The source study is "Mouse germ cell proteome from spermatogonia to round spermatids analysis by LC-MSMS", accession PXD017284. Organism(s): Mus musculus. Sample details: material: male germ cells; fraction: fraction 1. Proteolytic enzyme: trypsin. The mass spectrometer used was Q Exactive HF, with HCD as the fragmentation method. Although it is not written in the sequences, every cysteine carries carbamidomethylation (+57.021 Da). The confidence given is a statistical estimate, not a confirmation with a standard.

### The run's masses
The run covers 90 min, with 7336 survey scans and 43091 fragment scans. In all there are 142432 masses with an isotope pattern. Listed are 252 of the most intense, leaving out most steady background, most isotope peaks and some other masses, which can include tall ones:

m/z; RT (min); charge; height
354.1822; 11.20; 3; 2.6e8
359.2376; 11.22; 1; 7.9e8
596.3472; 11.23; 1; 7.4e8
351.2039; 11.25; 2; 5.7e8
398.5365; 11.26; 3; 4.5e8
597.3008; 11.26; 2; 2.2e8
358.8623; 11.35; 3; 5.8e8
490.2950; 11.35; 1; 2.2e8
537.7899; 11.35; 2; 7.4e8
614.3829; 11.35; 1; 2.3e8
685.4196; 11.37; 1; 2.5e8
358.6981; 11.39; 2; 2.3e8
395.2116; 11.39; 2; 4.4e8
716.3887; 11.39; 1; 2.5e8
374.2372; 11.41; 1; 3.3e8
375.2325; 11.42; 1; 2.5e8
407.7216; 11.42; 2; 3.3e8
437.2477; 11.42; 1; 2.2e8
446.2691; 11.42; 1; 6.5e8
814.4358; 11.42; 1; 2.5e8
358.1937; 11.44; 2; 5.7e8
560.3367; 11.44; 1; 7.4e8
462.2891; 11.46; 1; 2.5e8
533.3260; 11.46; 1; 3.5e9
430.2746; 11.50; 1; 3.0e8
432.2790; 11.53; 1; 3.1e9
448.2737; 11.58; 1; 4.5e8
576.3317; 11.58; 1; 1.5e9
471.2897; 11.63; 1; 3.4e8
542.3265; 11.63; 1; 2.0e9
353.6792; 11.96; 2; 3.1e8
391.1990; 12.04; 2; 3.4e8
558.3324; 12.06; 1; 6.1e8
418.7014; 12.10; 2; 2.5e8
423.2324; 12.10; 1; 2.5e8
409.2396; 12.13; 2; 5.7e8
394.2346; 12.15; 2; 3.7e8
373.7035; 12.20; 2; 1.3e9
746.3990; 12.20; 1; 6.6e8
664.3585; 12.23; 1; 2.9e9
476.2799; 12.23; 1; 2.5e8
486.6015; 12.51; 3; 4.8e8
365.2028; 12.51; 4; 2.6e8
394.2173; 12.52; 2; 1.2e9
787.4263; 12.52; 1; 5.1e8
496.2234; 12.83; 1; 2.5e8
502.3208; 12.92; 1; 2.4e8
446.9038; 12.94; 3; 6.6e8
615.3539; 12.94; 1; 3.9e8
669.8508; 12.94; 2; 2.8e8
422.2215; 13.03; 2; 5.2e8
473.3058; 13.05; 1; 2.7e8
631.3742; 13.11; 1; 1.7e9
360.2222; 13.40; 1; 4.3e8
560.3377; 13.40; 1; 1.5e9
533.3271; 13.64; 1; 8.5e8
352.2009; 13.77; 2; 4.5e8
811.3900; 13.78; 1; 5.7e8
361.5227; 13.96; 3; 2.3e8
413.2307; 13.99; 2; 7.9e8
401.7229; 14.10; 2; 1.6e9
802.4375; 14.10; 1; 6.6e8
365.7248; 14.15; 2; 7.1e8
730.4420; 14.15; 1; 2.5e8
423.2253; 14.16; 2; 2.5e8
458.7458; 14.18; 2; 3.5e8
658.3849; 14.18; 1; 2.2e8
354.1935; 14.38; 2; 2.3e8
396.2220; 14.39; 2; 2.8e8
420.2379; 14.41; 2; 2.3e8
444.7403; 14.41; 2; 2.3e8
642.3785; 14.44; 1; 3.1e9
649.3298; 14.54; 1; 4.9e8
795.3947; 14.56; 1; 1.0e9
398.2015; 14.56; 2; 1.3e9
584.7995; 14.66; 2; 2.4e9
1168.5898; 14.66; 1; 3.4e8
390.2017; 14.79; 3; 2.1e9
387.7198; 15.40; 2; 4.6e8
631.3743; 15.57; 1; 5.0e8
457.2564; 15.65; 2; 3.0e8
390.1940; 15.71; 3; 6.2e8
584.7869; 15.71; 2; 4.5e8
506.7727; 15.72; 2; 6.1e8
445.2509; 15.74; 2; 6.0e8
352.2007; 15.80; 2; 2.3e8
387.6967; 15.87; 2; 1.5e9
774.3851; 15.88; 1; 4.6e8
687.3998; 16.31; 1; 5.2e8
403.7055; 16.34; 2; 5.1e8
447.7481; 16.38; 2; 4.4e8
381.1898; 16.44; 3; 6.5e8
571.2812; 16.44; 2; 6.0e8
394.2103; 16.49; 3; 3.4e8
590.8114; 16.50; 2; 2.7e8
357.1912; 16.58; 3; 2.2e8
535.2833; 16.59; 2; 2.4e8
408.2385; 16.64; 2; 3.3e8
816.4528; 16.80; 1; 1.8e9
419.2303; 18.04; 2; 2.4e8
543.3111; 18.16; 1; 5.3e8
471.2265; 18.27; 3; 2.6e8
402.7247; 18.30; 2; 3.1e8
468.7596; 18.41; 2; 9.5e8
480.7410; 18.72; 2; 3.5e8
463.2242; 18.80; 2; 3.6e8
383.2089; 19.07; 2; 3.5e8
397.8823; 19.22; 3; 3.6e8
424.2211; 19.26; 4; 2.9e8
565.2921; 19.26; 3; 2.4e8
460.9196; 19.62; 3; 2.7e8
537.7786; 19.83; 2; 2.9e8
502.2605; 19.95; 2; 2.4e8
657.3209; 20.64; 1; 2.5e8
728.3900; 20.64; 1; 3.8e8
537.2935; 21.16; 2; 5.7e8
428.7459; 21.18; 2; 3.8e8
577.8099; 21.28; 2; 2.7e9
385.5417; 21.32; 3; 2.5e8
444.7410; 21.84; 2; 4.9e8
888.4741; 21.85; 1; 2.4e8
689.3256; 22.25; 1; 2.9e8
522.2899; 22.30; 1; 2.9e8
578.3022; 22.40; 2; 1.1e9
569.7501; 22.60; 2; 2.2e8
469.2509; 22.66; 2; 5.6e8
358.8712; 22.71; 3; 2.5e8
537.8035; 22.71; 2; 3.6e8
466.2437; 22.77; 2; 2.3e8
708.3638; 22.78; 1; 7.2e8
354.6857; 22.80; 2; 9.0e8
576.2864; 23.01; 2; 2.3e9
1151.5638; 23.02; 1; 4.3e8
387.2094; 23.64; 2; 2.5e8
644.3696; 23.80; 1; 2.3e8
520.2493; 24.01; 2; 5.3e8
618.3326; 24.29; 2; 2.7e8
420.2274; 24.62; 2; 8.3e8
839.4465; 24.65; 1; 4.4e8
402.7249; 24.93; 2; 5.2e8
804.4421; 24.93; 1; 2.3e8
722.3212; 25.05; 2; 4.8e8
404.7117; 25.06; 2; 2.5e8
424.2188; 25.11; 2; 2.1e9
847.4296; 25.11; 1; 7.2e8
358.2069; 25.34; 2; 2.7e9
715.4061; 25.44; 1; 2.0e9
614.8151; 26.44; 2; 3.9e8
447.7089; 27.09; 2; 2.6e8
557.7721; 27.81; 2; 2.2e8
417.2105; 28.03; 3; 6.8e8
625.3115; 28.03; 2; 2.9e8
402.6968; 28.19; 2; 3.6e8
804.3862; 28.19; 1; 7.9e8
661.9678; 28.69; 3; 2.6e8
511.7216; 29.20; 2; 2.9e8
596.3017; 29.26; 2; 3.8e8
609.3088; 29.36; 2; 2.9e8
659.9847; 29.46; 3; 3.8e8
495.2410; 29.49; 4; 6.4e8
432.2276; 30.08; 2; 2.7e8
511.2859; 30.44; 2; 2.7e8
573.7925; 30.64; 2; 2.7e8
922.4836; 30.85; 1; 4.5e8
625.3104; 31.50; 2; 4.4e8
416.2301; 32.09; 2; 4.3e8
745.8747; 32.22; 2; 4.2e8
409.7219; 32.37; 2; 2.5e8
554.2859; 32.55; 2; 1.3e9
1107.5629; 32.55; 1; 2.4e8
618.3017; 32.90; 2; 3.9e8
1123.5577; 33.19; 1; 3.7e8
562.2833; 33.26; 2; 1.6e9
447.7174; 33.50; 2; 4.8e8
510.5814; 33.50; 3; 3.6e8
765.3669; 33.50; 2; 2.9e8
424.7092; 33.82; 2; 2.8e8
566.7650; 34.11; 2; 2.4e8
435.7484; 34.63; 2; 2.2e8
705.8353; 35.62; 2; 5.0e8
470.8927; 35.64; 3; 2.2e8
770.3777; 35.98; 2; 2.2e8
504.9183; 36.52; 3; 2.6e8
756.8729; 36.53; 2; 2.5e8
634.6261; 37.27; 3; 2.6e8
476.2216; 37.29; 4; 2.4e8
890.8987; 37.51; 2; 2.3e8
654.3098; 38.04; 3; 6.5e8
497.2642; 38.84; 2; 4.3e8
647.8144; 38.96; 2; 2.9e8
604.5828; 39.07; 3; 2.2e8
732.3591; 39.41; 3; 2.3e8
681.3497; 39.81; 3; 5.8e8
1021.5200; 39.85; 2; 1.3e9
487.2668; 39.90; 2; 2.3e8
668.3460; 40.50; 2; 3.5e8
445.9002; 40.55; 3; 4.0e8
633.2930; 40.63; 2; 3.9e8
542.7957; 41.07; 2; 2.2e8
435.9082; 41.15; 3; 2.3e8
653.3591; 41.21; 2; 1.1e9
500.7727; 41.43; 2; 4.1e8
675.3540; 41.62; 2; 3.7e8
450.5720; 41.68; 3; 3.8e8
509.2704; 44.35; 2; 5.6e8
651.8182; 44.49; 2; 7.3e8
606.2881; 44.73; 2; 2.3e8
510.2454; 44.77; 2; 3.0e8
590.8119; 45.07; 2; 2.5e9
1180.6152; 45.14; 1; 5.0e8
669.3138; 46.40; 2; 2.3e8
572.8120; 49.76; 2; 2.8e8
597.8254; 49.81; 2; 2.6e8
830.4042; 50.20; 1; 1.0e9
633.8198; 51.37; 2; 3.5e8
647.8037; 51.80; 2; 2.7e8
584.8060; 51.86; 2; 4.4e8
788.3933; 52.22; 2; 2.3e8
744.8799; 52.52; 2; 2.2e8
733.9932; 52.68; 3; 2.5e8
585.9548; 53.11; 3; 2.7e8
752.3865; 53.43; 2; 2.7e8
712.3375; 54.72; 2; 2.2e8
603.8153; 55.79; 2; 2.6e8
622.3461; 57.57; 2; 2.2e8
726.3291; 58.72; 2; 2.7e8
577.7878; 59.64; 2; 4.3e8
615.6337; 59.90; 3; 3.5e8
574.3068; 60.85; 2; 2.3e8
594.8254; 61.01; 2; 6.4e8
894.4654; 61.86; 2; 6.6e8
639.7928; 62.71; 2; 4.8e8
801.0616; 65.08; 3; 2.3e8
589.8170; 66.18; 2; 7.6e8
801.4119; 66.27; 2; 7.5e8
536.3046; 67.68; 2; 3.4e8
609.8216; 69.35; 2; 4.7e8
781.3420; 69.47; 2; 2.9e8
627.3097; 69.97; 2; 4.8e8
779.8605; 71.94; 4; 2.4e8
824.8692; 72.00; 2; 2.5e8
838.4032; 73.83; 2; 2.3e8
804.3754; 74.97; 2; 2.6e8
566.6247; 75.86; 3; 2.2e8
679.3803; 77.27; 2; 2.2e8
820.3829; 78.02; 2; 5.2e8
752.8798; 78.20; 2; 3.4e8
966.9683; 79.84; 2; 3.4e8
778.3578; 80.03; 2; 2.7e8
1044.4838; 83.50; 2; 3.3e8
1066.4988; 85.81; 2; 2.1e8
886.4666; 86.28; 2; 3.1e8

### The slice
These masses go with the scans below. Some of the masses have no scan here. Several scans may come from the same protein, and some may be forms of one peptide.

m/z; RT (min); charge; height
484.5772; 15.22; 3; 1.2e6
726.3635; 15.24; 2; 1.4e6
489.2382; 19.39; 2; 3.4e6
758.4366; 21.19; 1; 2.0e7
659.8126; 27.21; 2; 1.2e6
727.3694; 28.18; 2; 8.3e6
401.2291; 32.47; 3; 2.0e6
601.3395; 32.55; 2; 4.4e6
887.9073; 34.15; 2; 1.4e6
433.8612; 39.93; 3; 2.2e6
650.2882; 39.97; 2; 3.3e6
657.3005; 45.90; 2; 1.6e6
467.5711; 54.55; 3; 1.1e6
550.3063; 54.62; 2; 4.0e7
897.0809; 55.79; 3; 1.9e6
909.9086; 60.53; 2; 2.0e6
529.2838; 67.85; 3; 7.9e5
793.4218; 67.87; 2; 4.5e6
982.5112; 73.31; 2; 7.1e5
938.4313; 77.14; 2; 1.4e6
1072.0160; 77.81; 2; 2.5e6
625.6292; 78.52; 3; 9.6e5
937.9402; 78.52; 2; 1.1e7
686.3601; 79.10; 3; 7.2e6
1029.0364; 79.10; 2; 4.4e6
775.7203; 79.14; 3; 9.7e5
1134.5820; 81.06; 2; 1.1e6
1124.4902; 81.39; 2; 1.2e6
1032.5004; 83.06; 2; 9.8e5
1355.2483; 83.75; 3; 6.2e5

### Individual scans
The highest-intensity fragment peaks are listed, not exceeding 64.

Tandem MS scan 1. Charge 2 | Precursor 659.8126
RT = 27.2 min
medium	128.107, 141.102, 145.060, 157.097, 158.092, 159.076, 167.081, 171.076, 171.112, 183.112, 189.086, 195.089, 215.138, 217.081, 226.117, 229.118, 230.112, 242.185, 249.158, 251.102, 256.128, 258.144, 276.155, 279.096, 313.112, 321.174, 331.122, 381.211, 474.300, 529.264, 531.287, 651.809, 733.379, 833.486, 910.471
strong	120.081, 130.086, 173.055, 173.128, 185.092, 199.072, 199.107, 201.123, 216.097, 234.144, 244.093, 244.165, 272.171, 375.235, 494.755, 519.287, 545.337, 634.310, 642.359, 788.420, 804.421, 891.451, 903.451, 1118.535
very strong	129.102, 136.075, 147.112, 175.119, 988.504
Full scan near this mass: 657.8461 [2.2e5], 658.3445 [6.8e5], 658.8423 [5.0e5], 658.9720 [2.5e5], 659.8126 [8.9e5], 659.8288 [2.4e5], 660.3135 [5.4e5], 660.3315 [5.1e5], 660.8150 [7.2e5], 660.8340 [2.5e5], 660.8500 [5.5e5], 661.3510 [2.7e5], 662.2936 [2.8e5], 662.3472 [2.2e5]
Best hit: N(deam)GASPSAVDTSGVR - almost certain, 98%
Fragment matches: 145.060 -> a2, 158.092 -> y1-NH3, 173.055 -> b2, 175.119 -> y1, 216.097 -> a3, 244.093 -> b3, 256.128 -> internal ASP, 258.144 -> internal SAV, 313.112 -> b4-H2O, 331.122 -> b4, 494.755 -> y10^2+, 519.287 -> y5, 529.264 -> y11-H2O^2+, 634.310 -> y6, 733.379 -> y7, 804.421 -> y8, 891.451 -> y9, 988.504 -> y10

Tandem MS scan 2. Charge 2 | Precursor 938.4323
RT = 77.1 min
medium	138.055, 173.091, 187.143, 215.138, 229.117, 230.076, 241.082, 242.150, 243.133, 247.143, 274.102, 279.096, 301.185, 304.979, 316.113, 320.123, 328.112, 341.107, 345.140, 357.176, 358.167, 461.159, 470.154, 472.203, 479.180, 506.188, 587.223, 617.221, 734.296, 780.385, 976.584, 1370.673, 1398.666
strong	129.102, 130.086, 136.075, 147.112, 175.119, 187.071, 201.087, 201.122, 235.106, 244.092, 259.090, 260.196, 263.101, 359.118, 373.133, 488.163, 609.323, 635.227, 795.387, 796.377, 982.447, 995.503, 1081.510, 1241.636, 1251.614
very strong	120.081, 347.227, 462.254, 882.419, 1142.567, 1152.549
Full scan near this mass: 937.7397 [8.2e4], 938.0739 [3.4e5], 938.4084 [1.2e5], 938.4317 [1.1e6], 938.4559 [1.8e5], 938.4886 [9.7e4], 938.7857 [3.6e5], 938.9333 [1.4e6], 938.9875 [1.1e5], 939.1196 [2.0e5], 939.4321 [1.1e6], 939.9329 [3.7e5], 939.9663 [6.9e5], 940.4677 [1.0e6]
Best hit: FDGGEEVFLSGEFN(deam)SLK - almost certain, 99%
Fragment matches: 120.081 -> imm(F), 129.102 -> y1-H2O, 130.086 -> y1-NH3, 147.112 -> y1, 187.071 -> internal GE, 201.122 -> internal LS, 229.117 -> internal EV, 230.076 -> internal DGG, 235.106 -> a2, 241.082 -> internal EE-H2O, 244.092 -> internal GGE, 247.143 -> internal VF, 259.090 -> internal EE, 260.196 -> y2, 263.101 -> b2, 274.102 -> internal SGE, 316.113 -> internal GEE, 320.123 -> b3, 347.227 -> y3, 359.118 -> internal DGGE, 373.133 -> internal GGEE, 462.254 -> y4, 506.188 -> b5, 609.323 -> y5, 617.221 -> b6-H2O, 635.227 -> b6, 734.296 -> b7, 795.387 -> y7, 882.419 -> y8, 995.503 -> y9, 1142.567 -> y10, 1241.636 -> y11, 1370.673 -> y12

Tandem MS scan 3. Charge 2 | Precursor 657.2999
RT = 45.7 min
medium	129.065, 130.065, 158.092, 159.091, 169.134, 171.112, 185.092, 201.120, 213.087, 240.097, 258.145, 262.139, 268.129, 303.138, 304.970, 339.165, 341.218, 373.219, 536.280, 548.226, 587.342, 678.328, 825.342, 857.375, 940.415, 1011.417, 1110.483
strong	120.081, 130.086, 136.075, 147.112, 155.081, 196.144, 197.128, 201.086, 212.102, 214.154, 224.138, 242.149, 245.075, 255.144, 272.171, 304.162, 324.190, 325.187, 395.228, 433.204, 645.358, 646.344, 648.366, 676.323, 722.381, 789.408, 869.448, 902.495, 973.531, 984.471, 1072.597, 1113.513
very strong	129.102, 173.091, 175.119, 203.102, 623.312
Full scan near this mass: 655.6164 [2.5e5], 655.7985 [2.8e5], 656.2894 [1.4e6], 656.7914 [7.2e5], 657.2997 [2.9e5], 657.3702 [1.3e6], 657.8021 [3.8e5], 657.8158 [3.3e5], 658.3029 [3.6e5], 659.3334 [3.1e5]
Best hit: AEEDFVSYTPR - almost certain, 99%
Fragment matches: 120.081 -> imm(F), 136.075 -> imm(Y), 158.092 -> y1-NH3, 173.091 -> a2, 175.119 -> y1, 201.086 -> b2, 255.144 -> y2-NH3, 272.171 -> y2, 373.219 -> y3, 536.280 -> y4, 623.312 -> y5, 722.381 -> y6, 869.448 -> y7, 984.471 -> y8, 1113.513 -> y9

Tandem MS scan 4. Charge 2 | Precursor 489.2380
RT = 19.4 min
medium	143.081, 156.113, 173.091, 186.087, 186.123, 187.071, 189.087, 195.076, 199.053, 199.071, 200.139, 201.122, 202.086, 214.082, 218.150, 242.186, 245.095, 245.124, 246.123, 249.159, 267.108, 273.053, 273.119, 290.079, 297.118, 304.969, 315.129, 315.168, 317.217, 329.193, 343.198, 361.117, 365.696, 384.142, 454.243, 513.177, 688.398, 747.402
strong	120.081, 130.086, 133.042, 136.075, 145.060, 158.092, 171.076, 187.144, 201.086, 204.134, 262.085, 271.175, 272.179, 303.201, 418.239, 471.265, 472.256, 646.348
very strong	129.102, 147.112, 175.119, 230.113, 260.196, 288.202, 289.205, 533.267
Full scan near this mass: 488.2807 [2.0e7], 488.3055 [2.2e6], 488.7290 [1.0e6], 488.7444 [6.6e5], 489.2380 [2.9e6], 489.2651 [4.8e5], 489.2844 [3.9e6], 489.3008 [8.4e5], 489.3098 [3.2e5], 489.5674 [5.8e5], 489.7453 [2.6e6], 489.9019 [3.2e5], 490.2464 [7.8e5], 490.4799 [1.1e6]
Best hit: CEASNIVGK - almost certain, 99%
Fragment matches: 129.102 -> y1-H2O, 130.086 -> y1-NH3, 133.042 -> a1, 147.112 -> y1, 186.123 -> y2-H2O, 204.134 -> y2, 262.085 -> a2, 290.079 -> b2, 303.201 -> y3, 361.117 -> b3, 688.398 -> y7

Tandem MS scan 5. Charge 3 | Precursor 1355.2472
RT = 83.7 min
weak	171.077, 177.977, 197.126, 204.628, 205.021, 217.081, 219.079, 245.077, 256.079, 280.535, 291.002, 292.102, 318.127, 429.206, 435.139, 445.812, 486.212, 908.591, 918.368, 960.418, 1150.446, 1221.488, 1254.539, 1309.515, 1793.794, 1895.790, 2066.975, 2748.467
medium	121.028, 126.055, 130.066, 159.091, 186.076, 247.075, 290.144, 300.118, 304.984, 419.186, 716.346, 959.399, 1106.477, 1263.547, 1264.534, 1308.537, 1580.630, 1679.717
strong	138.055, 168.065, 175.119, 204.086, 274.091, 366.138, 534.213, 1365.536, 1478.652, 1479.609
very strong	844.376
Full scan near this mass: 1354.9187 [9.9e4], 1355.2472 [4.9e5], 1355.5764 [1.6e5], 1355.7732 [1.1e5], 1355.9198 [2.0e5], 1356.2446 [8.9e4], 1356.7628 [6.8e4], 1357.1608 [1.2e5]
Best hit: DMMGLTDDRDISETVSETWSTDVLGSDFDPNVDEDR as its M+1 isotope - almost certain, 99%
Fragment matches: 159.091 -> imm(W), 175.119 -> y1, 217.081 -> internal TD, 219.079 -> a2, 245.077 -> internal DE, 247.075 -> b2, 290.144 -> y2, 300.118 -> internal SET-H2O, 318.127 -> internal SET, 419.186 -> y3, 435.139 -> b4, 534.213 -> y4, 844.376 -> y7, 959.399 -> y8, 1106.477 -> y9, 1150.446 -> b10, 1221.488 -> y10, 1263.547 -> b11, 1308.537 -> y11, 1365.536 -> y12, 1478.652 -> y13, 1479.609 -> b13, 1580.630 -> b14, 1679.717 -> b15, 1793.794 -> y16, 1895.790 -> b17

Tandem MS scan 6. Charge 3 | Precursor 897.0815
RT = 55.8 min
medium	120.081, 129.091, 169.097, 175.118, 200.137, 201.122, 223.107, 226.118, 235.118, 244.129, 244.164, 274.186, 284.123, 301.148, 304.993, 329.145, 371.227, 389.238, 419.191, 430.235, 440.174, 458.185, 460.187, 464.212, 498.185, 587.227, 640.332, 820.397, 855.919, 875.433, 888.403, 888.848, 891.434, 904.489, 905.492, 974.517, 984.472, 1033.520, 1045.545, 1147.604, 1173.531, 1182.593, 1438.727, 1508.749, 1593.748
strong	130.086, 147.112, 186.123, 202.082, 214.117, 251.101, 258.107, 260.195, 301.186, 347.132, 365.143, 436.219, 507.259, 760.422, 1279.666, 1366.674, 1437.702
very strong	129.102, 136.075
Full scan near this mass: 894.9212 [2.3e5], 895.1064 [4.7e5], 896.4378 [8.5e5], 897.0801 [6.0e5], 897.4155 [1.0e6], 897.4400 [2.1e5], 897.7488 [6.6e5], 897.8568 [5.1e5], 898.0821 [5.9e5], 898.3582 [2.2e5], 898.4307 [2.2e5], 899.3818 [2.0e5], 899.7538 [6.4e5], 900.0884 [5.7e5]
Best hit: YSNVEEADAAMAASPHAVDGNTVELK - almost certain, 99%
Fragment matches: 129.102 -> y1-H2O, 130.086 -> y1-NH3, 136.075 -> imm(Y), 147.112 -> y1, 186.123 -> internal NV-CO, 201.122 -> internal TV, 202.082 -> internal SN, 214.117 -> internal NV, 223.107 -> a2, 235.118 -> internal PH, 251.101 -> b2, 258.107 -> internal ADA, 260.195 -> y2, 301.148 -> internal SNV, 329.145 -> internal ADAA, 347.132 -> b3-H2O, 365.143 -> b3, 371.227 -> y3-H2O, 389.238 -> y3, 436.219 -> a4, 464.212 -> b4, 640.332 -> y12^2+, 760.422 -> y7, 820.397 -> y16^2+, 855.919 -> y17^2+, 875.433 -> y8, 891.434 -> y18^2+, 974.517 -> y9, 984.472 -> y20^2+, 1045.545 -> y10, 1182.593 -> y11, 1279.666 -> y12, 1366.674 -> y13, 1437.702 -> y14, 1508.749 -> y15

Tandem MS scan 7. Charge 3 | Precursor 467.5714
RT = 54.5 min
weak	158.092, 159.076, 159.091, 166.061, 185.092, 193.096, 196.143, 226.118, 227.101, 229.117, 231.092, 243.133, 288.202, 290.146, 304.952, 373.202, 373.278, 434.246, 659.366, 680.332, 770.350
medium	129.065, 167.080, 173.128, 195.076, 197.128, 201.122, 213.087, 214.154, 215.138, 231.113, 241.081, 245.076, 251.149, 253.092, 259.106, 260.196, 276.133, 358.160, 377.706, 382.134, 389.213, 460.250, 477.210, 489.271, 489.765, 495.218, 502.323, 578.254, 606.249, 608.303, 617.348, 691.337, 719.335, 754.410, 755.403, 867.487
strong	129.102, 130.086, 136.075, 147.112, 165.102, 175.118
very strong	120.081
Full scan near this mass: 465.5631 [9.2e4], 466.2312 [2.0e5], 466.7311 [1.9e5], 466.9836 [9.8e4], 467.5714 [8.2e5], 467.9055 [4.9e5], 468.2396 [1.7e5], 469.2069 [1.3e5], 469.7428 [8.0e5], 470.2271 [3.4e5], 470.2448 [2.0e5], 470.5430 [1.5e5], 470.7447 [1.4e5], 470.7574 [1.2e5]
Best hit: EEFQIHDELLK - almost certain, 99%
Fragment matches: 120.081 -> imm(F), 129.102 -> y1-H2O, 130.086 -> y1-NH3, 147.112 -> y1, 215.138 -> internal EL-CO, 241.081 -> b2-H2O, 243.133 -> internal EL, 245.076 -> internal DE, 251.149 -> internal IH, 253.092 -> internal HD, 260.196 -> y2, 276.133 -> internal FQ, 358.160 -> internal DEL, 373.278 -> y3, 377.706 -> y6^2+, 382.134 -> internal HDE, 434.246 -> y7^2+, 489.271 -> y8-H2O^2+, 489.765 -> y8-NH3^2+, 495.218 -> internal IHDE, 502.323 -> y4, 617.348 -> y5, 754.410 -> y6, 867.487 -> y7

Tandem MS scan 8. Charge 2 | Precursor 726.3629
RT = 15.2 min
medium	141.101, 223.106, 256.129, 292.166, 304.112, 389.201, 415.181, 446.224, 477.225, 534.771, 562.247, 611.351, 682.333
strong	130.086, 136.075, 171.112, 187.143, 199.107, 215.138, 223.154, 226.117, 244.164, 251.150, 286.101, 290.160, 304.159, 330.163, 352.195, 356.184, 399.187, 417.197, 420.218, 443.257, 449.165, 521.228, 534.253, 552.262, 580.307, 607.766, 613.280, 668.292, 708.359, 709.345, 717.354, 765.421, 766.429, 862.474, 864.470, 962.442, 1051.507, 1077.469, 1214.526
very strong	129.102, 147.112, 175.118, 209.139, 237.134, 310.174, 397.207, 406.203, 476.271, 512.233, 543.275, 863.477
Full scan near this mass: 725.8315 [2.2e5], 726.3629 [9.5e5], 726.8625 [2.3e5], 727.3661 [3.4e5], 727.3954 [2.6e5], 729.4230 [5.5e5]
Best hit: APSQPPSPTREER - highly likely, 90%
Fragment matches: 141.101 -> a2, 175.118 -> y1, 256.129 -> b3, 304.159 -> y2, 534.771 -> y9^2+, 682.333 -> y12-NH3^2+, 717.354 -> p-H2O^2+, 1051.507 -> y9-NH3

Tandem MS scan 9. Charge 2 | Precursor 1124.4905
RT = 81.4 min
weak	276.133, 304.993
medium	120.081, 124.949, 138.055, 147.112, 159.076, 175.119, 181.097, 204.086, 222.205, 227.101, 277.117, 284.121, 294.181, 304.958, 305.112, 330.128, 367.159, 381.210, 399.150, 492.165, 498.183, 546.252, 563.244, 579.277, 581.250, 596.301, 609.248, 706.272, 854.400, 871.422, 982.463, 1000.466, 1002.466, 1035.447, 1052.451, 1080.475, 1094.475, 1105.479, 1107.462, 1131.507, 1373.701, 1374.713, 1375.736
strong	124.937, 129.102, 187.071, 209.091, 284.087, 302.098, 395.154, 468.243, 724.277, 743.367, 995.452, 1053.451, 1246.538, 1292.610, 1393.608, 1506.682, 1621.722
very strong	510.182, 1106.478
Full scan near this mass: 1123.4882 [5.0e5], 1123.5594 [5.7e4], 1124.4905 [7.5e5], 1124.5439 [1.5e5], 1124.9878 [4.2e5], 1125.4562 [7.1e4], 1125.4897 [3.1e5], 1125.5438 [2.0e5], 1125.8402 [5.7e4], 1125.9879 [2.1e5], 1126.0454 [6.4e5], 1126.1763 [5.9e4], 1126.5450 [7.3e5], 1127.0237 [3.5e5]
Best hit: EPGEDVDLFDMEQFQSSFK - almost certain, 99%
Fragment matches: 120.081 -> imm(F), 129.102 -> y1-H2O, 147.112 -> y1, 209.091 -> b2-H2O, 227.101 -> b2, 284.087 -> internal GED-H2O, 284.121 -> b3, 294.181 -> y2, 302.098 -> internal GED, 330.128 -> internal DVD, 381.210 -> y3, 395.154 -> b4-H2O, 399.150 -> internal PGED, 468.243 -> y4, 510.182 -> b5-H2O, 579.277 -> y5-NH3, 596.301 -> y5, 609.248 -> b6-H2O, 724.277 -> b7-H2O, 743.367 -> y6, 854.400 -> y7-NH3, 871.422 -> y7, 982.463 -> y8-H2O, 1000.466 -> y8, 1131.507 -> y9, 1246.538 -> y10, 1393.608 -> y11, 1506.682 -> y12, 1621.722 -> y13

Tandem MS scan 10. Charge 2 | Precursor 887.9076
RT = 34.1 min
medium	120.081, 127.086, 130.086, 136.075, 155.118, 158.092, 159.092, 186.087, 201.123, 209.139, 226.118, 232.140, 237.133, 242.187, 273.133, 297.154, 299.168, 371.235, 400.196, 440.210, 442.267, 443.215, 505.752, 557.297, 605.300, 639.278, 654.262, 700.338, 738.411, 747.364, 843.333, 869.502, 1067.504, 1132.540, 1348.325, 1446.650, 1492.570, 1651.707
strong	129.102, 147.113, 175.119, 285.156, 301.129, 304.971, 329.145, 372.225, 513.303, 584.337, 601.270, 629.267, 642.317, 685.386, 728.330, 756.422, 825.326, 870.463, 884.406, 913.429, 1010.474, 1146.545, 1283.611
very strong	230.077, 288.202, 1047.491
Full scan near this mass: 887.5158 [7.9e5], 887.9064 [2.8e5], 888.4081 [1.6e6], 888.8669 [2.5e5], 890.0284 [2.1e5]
Best hit: DNVYHVYHNTEDLR - almost certain, 99%
Fragment matches: 136.075 -> imm(Y), 158.092 -> y1-NH3, 175.119 -> y1, 209.139 -> internal HV-CO, 230.077 -> b2, 237.133 -> internal HV, 273.133 -> internal YH-CO, 288.202 -> y2, 301.129 -> internal YH, 329.145 -> b3, 400.196 -> internal VYH, 601.270 -> a5, 629.267 -> b5, 642.317 -> y10^2+, 700.338 -> a6, 728.330 -> b6, 747.364 -> y6, 884.406 -> y7, 1047.491 -> y8, 1146.545 -> y9, 1283.611 -> y10, 1446.650 -> y11

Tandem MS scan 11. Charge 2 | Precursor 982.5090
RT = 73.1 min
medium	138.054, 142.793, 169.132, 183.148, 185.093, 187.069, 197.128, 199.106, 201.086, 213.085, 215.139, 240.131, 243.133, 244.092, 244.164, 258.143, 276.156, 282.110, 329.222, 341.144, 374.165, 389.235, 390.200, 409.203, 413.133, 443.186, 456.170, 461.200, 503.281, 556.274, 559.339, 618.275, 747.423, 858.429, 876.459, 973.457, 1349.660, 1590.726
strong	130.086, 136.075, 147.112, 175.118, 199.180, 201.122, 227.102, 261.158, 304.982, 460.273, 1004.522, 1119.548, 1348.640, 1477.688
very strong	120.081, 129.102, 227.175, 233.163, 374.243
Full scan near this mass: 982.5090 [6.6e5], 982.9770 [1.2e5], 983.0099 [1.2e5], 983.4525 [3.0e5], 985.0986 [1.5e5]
Best hit: LLFIETQDGAETSVALEK - almost certain, 99%
Fragment matches: 120.081 -> imm(F), 129.102 -> y1-H2O, 130.086 -> y1-NH3, 147.112 -> y1, 199.180 -> a2, 201.086 -> internal AE, 215.139 -> internal IE-CO, 227.175 -> b2, 233.163 -> internal LF-CO, 243.133 -> internal IE, 244.092 -> internal QD, 258.143 -> y2-H2O, 261.158 -> internal LF, 276.156 -> y2, 374.243 -> b3, 389.235 -> y3, 390.200 -> internal FIE, 460.273 -> y4, 503.281 -> internal LFIE, 559.339 -> y5, 747.423 -> y7, 876.459 -> y8, 1004.522 -> y10, 1119.548 -> y11, 1348.640 -> y13, 1477.688 -> y14

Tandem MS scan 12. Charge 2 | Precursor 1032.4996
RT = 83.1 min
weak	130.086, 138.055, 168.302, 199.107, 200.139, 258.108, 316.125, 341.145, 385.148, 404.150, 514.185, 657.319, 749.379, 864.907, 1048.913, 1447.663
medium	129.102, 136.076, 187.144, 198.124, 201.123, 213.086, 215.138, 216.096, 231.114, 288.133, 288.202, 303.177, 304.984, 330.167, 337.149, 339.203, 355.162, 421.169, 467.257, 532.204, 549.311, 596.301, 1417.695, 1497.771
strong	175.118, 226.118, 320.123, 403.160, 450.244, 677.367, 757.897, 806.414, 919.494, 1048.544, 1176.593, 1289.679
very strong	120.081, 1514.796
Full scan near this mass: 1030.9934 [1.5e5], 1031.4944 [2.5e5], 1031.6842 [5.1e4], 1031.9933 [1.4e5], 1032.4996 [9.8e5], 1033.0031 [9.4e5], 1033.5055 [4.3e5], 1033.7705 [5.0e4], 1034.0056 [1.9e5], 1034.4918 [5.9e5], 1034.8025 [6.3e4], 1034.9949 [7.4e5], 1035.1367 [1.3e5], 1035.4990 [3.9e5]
Best hit: DGFTEPQLQELEQVFQR - almost certain, 99%
Fragment matches: 120.081 -> imm(F), 175.118 -> y1, 198.124 -> internal PQ-CO, 226.118 -> internal PQ, 258.108 -> internal QE, 303.177 -> y2, 320.123 -> b3, 337.149 -> internal EPQ-H2O, 339.203 -> internal PQL, 355.162 -> internal EPQ, 403.160 -> b4-H2O, 421.169 -> b4, 450.244 -> y3, 467.257 -> internal PQLQ, 532.204 -> b5-H2O, 549.311 -> y4, 596.301 -> internal PQLQE, 677.367 -> y5, 749.379 -> y12-NH3^2+, 757.897 -> y12^2+, 806.414 -> y6, 919.494 -> y7, 1048.544 -> y8, 1176.593 -> y9, 1289.679 -> y10, 1497.771 -> y12-NH3, 1514.796 -> y12

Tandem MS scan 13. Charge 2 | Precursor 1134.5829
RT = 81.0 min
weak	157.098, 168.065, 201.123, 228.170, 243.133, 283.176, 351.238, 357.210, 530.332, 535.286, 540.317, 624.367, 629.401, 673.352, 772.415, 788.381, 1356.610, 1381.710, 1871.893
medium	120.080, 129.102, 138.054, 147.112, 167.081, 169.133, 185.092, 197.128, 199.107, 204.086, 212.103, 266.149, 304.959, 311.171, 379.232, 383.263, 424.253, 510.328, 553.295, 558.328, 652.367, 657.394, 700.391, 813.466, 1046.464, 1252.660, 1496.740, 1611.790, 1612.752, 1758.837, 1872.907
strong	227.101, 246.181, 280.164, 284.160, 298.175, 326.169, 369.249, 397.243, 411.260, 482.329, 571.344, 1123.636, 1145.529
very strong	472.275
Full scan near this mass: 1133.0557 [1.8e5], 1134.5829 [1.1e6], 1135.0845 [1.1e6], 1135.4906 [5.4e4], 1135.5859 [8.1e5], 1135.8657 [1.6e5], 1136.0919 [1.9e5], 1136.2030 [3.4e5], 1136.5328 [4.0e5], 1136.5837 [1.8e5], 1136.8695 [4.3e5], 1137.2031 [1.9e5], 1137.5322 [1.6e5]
Best hit: VPSLLFDDEEPNVLEVPEVK - almost certain, 99%
Fragment matches: 120.080 -> imm(F), 129.102 -> y1-H2O, 147.112 -> y1, 157.098 -> internal PS-CO, 167.081 -> internal PS-H2O, 169.133 -> a2, 185.092 -> internal PS, 197.128 -> b2, 199.107 -> internal EP-CO, 201.123 -> internal SL, 212.103 -> internal PN, 227.101 -> internal EP, 228.170 -> y2-H2O, 243.133 -> internal LE, 246.181 -> y2, 266.149 -> b3-H2O, 280.164 -> internal PSL-H2O, 284.160 -> b3, 298.175 -> internal PSL, 311.171 -> internal PNV, 326.169 -> internal EVP, 357.210 -> y3-H2O, 369.249 -> a4, 379.232 -> b4-H2O, 397.243 -> b4, 411.260 -> internal PSLL, 424.253 -> internal PNVL, 472.275 -> y4, 482.329 -> a5, 510.328 -> b5, 553.295 -> internal PNVLE, 558.328 -> internal PSLLF, 571.344 -> y5, 629.401 -> a6, 652.367 -> internal PNVLEV, 657.394 -> b6, 673.352 -> internal PSLLFD, 700.391 -> y6, 772.415 -> b7, 813.466 -> y7, 1123.636 -> y10, 1145.529 -> b10, 1252.660 -> y11, 1356.610 -> b12, 1381.710 -> y12, 1496.740 -> y13, 1611.790 -> y14, 1758.837 -> y15

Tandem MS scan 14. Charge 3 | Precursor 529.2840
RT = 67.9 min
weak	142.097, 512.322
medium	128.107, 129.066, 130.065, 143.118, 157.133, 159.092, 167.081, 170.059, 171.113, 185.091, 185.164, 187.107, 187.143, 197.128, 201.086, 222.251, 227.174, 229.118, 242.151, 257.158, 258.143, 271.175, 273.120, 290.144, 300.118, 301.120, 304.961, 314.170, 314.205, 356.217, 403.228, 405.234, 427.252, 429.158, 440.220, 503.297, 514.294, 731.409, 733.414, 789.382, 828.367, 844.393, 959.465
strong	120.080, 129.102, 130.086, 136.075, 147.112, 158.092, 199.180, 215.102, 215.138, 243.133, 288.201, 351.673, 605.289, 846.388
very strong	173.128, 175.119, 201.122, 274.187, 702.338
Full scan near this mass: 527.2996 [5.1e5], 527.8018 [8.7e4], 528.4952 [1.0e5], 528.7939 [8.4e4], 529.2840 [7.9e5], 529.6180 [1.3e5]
Best hit: TVLLEALGSPSEDVR - almost certain, 99%
Fragment matches: 143.118 -> internal LG-CO, 158.092 -> y1-NH3, 167.081 -> internal SP-H2O, 171.113 -> internal LG, 173.128 -> a2, 175.119 -> y1, 185.091 -> internal SP, 187.107 -> internal DV-CO, 199.180 -> internal LL-CO, 201.086 -> internal EA, 201.122 -> b2, 215.102 -> internal DV, 215.138 -> internal LE-CO, 227.174 -> internal LL, 243.133 -> internal LE, 257.158 -> y2-NH3, 258.143 -> internal LGS, 274.187 -> y2, 314.170 -> internal LEA, 314.205 -> b3, 351.673 -> y6^2+, 356.217 -> internal LLE, 427.252 -> internal LLEA, 429.158 -> internal PSED, 605.289 -> y5, 702.338 -> y6, 789.382 -> y7, 828.367 -> y8-H2O, 846.388 -> y8, 959.465 -> y9

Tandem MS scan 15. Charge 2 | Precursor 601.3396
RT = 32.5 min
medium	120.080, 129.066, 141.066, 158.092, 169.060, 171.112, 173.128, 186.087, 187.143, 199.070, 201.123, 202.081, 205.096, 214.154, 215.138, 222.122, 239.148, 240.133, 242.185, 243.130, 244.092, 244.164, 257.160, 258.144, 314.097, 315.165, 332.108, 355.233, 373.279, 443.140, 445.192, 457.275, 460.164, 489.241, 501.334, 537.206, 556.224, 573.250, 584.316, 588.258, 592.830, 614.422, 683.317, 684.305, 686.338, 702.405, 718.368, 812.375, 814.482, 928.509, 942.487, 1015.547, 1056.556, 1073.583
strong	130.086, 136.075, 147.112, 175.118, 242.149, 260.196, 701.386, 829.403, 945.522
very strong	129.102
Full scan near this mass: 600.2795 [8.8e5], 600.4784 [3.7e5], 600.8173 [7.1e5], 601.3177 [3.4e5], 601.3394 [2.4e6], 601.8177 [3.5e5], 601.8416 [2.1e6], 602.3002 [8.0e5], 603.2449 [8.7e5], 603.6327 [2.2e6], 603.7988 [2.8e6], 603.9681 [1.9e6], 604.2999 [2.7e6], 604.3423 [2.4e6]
Best hit: KQDSEIQILK - almost certain, 99%
Fragment matches: 129.102 -> y1-H2O, 130.086 -> y1-NH3, 147.112 -> y1, 239.148 -> b2-H2O, 240.133 -> b2-NH3, 242.185 -> y2-H2O, 257.160 -> b2, 260.196 -> y2, 314.097 -> internal DSE-H2O, 332.108 -> internal DSE, 355.233 -> internal IQI, 373.279 -> y3, 445.192 -> internal DSEI, 460.164 -> internal QDSE, 501.334 -> y4, 588.258 -> b5, 592.830 -> p-NH3^2+, 614.422 -> y5, 812.375 -> b7-NH3, 829.403 -> b7, 942.487 -> b8, 945.522 -> y8, 1056.556 -> y9-NH3, 1073.583 -> y9

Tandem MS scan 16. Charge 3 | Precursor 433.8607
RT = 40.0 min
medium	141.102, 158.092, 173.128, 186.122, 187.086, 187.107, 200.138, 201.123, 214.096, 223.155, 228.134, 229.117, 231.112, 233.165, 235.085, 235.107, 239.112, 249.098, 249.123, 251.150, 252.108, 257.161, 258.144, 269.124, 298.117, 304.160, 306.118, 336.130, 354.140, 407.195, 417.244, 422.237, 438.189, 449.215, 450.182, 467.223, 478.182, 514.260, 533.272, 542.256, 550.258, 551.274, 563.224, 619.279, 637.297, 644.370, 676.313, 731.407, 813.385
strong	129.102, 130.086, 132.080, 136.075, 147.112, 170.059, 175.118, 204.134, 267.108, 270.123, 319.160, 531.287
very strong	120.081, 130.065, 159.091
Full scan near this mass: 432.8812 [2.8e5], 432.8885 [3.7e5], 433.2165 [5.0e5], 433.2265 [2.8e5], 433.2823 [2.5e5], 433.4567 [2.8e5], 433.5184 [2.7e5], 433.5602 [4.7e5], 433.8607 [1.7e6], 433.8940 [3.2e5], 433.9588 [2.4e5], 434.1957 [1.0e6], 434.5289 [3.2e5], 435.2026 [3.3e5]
Best hit: WWNHIDEDGK - almost certain, 99%
Fragment matches: 129.102 -> y1-H2O, 130.086 -> y1-NH3, 147.112 -> y1, 159.091 -> imm(W), 186.122 -> y2-H2O, 187.107 -> y2-NH3, 204.134 -> y2, 319.160 -> y3, 438.189 -> internal WNH, 551.274 -> internal WNHI, 563.224 -> y5, 676.313 -> y6

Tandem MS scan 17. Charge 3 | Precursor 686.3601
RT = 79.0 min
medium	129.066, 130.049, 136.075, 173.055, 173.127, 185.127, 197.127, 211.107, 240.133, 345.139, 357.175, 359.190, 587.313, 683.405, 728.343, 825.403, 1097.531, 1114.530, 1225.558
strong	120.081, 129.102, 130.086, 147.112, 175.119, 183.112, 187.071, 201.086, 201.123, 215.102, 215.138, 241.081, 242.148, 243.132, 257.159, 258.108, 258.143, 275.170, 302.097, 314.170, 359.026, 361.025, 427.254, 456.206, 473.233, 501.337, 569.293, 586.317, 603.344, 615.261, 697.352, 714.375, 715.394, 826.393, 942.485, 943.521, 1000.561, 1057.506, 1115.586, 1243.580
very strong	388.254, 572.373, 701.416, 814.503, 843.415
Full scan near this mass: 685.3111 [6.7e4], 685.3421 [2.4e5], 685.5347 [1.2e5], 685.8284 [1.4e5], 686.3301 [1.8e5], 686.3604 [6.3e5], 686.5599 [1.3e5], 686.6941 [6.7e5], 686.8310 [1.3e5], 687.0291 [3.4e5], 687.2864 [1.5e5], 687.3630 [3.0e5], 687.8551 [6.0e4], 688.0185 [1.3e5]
Best hit: KTENLQEVDGEIEALLQK - almost certain, 99%
Fragment matches: 129.102 -> y1-H2O, 130.086 -> y1-NH3, 147.112 -> y1, 173.055 -> internal DG, 185.127 -> internal AL, 187.071 -> internal GE, 201.086 -> internal EA, 215.102 -> internal VD, 215.138 -> internal EI-CO, 242.148 -> internal LQ, 243.132 -> internal EI, 257.159 -> y2-H2O, 258.108 -> internal QE, 258.143 -> y2-NH3, 275.170 -> y2, 302.097 -> internal DGE, 314.170 -> internal IEA, 345.139 -> internal TEN, 357.175 -> internal ENL, 359.190 -> b3, 388.254 -> y3, 427.254 -> internal IEAL, 456.206 -> b4-NH3, 473.233 -> b4, 501.337 -> y4, 569.293 -> b5-NH3, 572.373 -> y5, 586.317 -> b5, 683.405 -> y6-H2O, 697.352 -> b6-NH3, 701.416 -> y6, 714.375 -> b6, 814.503 -> y7, 825.403 -> b7-H2O, 826.393 -> b7-NH3, 843.415 -> b7, 942.485 -> b8, 1000.561 -> y9, 1057.506 -> b9, 1114.530 -> b10, 1115.586 -> y10, 1225.558 -> b11-H2O, 1243.580 -> b11

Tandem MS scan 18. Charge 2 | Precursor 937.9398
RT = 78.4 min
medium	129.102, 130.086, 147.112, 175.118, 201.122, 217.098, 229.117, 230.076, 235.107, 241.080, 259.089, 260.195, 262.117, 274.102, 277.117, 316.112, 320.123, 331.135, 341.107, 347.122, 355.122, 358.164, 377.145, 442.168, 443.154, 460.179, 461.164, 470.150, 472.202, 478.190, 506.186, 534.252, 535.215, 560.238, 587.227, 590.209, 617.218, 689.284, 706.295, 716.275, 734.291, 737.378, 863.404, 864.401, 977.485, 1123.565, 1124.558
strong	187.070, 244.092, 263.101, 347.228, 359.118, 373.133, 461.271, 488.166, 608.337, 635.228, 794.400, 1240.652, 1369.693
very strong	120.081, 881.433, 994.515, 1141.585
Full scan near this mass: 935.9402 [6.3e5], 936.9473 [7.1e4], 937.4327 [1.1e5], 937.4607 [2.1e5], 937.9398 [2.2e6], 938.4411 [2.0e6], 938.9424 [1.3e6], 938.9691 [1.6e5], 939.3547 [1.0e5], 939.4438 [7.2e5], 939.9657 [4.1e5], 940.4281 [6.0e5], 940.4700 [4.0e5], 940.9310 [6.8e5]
Relative to scan 2, the neutral mass is about 0.99 Da lighter. Recurring here: scan 2's b2, b3, b5, b6, b7, y1, y2 and y3. Shifted by that mass: that scan's y4 to 461.271, y5 to 608.337, y7 to 794.400, y8 to 881.433, y9 to 994.515.
Best hit: FDGGEEVFLSGEFNSLK - almost certain, 99%
Fragment matches: 120.081 -> imm(F), 129.102 -> y1-H2O, 130.086 -> y1-NH3, 147.112 -> y1, 187.070 -> internal GE, 201.122 -> internal LS, 229.117 -> internal EV, 230.076 -> internal DGG, 235.107 -> a2, 244.092 -> internal GGE, 260.195 -> y2, 262.117 -> internal FN, 263.101 -> b2, 274.102 -> internal SGE, 277.117 -> internal EF, 316.112 -> internal GEE, 320.123 -> b3, 347.228 -> y3, 359.118 -> internal DGGE, 373.133 -> internal GGEE, 377.145 -> b4, 461.271 -> y4, 478.190 -> a5, 506.186 -> b5, 608.337 -> y5, 617.218 -> b6-H2O, 635.228 -> b6, 734.291 -> b7, 737.378 -> y6, 794.400 -> y7, 864.401 -> y16^2+, 881.433 -> y8, 977.485 -> y9-NH3, 994.515 -> y9, 1123.565 -> y10-H2O, 1124.558 -> y10-NH3, 1141.585 -> y10, 1240.652 -> y11, 1369.693 -> y12

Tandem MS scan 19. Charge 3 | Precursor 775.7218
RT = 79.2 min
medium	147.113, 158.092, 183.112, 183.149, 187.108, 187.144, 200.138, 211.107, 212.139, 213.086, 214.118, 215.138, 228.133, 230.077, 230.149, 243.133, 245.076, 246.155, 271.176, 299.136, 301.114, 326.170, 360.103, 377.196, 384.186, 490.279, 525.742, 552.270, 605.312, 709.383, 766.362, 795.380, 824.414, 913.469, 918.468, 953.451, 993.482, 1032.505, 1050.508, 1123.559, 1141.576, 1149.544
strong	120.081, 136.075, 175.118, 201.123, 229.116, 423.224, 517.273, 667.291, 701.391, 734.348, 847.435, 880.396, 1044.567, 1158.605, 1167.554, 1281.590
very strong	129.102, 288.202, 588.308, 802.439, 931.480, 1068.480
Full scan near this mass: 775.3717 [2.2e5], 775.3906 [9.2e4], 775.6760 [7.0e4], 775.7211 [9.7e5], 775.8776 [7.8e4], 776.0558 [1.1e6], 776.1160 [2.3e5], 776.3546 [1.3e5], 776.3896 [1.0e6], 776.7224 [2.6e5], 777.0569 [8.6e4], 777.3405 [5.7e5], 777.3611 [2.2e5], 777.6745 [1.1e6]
Best hit: N(deam)GTKPPLDEDVNLETIANDLR - highly likely, 95%
Fragment matches: 158.092 -> y1-NH3, 175.118 -> y1, 187.144 -> internal TI-CO, 200.138 -> internal NL-CO, 201.123 -> internal LD-CO, 212.139 -> internal TK-H2O, 214.118 -> internal VN, 215.138 -> internal TI, 228.133 -> internal NL, 229.116 -> internal LD, 230.077 -> internal ND, 230.149 -> internal TK, 243.133 -> internal LE, 245.076 -> internal DE, 271.176 -> y2-NH3, 288.202 -> y2, 301.114 -> internal AND, 326.170 -> internal PLD, 360.103 -> internal DED, 384.186 -> b4-H2O, 423.224 -> internal PPLD, 517.273 -> y4, 525.742 -> b10-H2O^2+, 588.308 -> y5, 667.291 -> internal PPLDED, 701.391 -> y6, 709.383 -> b7, 802.439 -> y7, 824.414 -> b8, 913.469 -> y8-H2O, 931.480 -> y8, 953.451 -> b9, 1044.567 -> y9, 1068.480 -> b10, 1141.576 -> y10-NH3, 1149.544 -> b11-H2O, 1158.605 -> y10, 1167.554 -> b11, 1281.590 -> b12

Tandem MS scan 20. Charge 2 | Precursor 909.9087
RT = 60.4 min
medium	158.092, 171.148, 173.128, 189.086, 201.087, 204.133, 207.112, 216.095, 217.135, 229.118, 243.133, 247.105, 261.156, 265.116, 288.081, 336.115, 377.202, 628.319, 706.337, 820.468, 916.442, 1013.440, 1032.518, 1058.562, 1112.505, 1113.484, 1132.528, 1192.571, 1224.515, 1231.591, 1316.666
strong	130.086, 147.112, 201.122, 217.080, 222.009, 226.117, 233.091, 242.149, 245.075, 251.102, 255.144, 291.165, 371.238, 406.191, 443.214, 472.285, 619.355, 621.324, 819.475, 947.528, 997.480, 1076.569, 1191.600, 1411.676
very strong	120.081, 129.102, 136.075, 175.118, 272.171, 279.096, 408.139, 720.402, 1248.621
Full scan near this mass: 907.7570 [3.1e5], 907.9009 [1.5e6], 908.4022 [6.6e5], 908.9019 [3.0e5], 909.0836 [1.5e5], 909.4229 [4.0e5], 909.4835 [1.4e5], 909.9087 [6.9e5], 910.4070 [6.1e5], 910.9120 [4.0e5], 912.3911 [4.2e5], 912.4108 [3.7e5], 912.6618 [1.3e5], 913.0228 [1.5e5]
Best hit: YDEYGDEQVTFTVPR - almost certain, 99%
Fragment matches: 120.081 -> imm(F), 136.075 -> imm(Y), 158.092 -> y1-NH3, 173.128 -> internal VT-CO, 175.118 -> y1, 201.122 -> internal VT, 217.080 -> internal DE-CO, 245.075 -> internal DE, 251.102 -> a2, 255.144 -> y2-NH3, 272.171 -> y2, 279.096 -> b2, 336.115 -> internal YGD, 371.238 -> y3, 408.139 -> b3, 472.285 -> y4, 619.355 -> y5, 706.337 -> y12^2+, 720.402 -> y6, 819.475 -> y7, 947.528 -> y8, 1058.562 -> y9-H2O, 1076.569 -> y9, 1191.600 -> y10, 1231.591 -> y11-NH3, 1248.621 -> y11, 1411.676 -> y12

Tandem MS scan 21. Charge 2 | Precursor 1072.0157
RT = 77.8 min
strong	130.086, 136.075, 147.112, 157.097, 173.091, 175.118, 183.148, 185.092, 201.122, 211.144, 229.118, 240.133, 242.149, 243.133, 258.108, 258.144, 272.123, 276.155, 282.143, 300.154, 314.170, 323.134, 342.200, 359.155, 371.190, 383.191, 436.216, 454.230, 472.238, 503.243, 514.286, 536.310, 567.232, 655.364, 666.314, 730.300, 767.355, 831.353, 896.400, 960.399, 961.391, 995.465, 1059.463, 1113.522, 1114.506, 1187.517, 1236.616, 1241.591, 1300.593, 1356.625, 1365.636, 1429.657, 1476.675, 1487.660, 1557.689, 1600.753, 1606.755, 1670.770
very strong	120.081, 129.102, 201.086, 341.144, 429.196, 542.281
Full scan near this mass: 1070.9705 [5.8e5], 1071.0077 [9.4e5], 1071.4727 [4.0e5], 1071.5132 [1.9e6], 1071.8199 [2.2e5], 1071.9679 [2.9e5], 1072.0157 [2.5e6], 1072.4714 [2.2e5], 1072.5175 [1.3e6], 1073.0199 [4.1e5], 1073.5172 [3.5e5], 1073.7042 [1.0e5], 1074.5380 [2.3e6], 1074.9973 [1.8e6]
Best hit: AEVELIMDKGDEFEFLEK as its M+1 isotope - almost certain, 99%
Fragment matches: 120.081 -> imm(F), 129.102 -> y1-H2O, 130.086 -> y1-NH3, 147.112 -> y1, 173.091 -> a2, 201.086 -> b2, 258.144 -> y2-H2O, 276.155 -> y2, 282.143 -> b3-H2O, 300.154 -> b3, 342.200 -> internal VEL, 429.196 -> b4, 514.286 -> a5, 536.310 -> y4, 542.281 -> b5, 655.364 -> b6, 1241.591 -> y10, 1356.625 -> y11, 1487.660 -> y12, 1600.753 -> y13
Probably co-isolated: EAASILQELQVETYGSM(ox)EK (2+, m/z 1071.52): 272.123 -> b3, 359.155 -> b4, 472.238 -> b5, 730.300 -> y6, 831.353 -> y7, 960.399 -> y8, 1059.463 -> y9, 1187.517 -> y10

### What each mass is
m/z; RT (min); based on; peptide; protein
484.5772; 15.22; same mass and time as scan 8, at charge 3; APSQPPSPTREER; a variant or close relative of Gemin5
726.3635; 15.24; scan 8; APSQPPSPTREER; a variant or close relative of Gemin5
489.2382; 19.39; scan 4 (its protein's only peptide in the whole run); CEASNIVGK; Cadm1 (rests on one peptide)
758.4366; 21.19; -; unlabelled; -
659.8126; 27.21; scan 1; N(deam)GASPSAVDTSGVR; Rhox7a
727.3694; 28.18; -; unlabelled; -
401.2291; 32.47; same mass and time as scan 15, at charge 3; KQDSEIQILK; Nvl
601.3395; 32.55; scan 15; KQDSEIQILK; Nvl
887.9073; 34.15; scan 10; DNVYHVYHNTEDLR; Pald1
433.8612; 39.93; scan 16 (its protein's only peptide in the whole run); WWNHIDEDGK; Tvp23b (rests on one peptide)
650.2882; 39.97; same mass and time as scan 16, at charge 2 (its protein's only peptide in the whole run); WWNHIDEDGK; Tvp23b (rests on one peptide)
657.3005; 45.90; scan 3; AEEDFVSYTPR; Pald1
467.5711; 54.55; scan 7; EEFQIHDELLK; Pald1
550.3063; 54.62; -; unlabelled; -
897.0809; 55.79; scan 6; YSNVEEADAAMAASPHAVDGNTVELK; Hnrnpa0
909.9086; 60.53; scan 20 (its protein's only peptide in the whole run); YDEYGDEQVTFTVPR; Dnajc18 (rests on one peptide)
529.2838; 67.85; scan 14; TVLLEALGSPSEDVR; Cand2
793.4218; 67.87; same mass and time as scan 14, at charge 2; TVLLEALGSPSEDVR; Cand2
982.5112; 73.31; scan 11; LLFIETQDGAETSVALEK; Ercc2
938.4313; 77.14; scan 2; FDGGEEVFLSGEFN(deam)SLK; Decr1
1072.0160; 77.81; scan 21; AEVELIMDKGDEFEFLEK as its M+1 isotope; Trim25
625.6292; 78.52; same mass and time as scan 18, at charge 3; FDGGEEVFLSGEFNSLK; Decr1
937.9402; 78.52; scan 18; FDGGEEVFLSGEFNSLK; Decr1
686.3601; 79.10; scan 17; KTENLQEVDGEIEALLQK; Nvl
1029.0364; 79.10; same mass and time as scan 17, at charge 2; KTENLQEVDGEIEALLQK; Nvl
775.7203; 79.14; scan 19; N(deam)GTKPPLDEDVNLETIANDLR; Nvl
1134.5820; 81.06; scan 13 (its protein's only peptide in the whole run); VPSLLFDDEEPNVLEVPEVK; Predicted gene, 61617 (A0ABA7IXC7) (rests on one peptide)
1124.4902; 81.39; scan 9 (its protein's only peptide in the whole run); EPGEDVDLFDMEQFQSSFK; Cenpn (rests on one peptide)
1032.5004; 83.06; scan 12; DGFTEPQLQELEQVFQR; Rhox7a
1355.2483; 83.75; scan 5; DMMGLTDDRDISETVSETWSTDVLGSDFDPNVDEDR as its M+1 isotope; Gapvd1

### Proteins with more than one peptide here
- Scans 1 and 12: 2 peptides of Reproductive homeobox 7A (Rhox7a, A2A4F1). These scans cover residues 103-116 and 203-219 of its 281 residues.
- Scans 3, 7 and 10: 3 peptides of Paladin (Pald1, P70261). These scans cover residues 70-80, 176-186 and 223-236 of its 859 residues.
- Scans 15, 17 and 19: 3 peptides of Nuclear valosin-containing protein-like (Nvl, Q9DBY8). These scans cover residues 198-207, 230-247 and 763-783 of its 855 residues.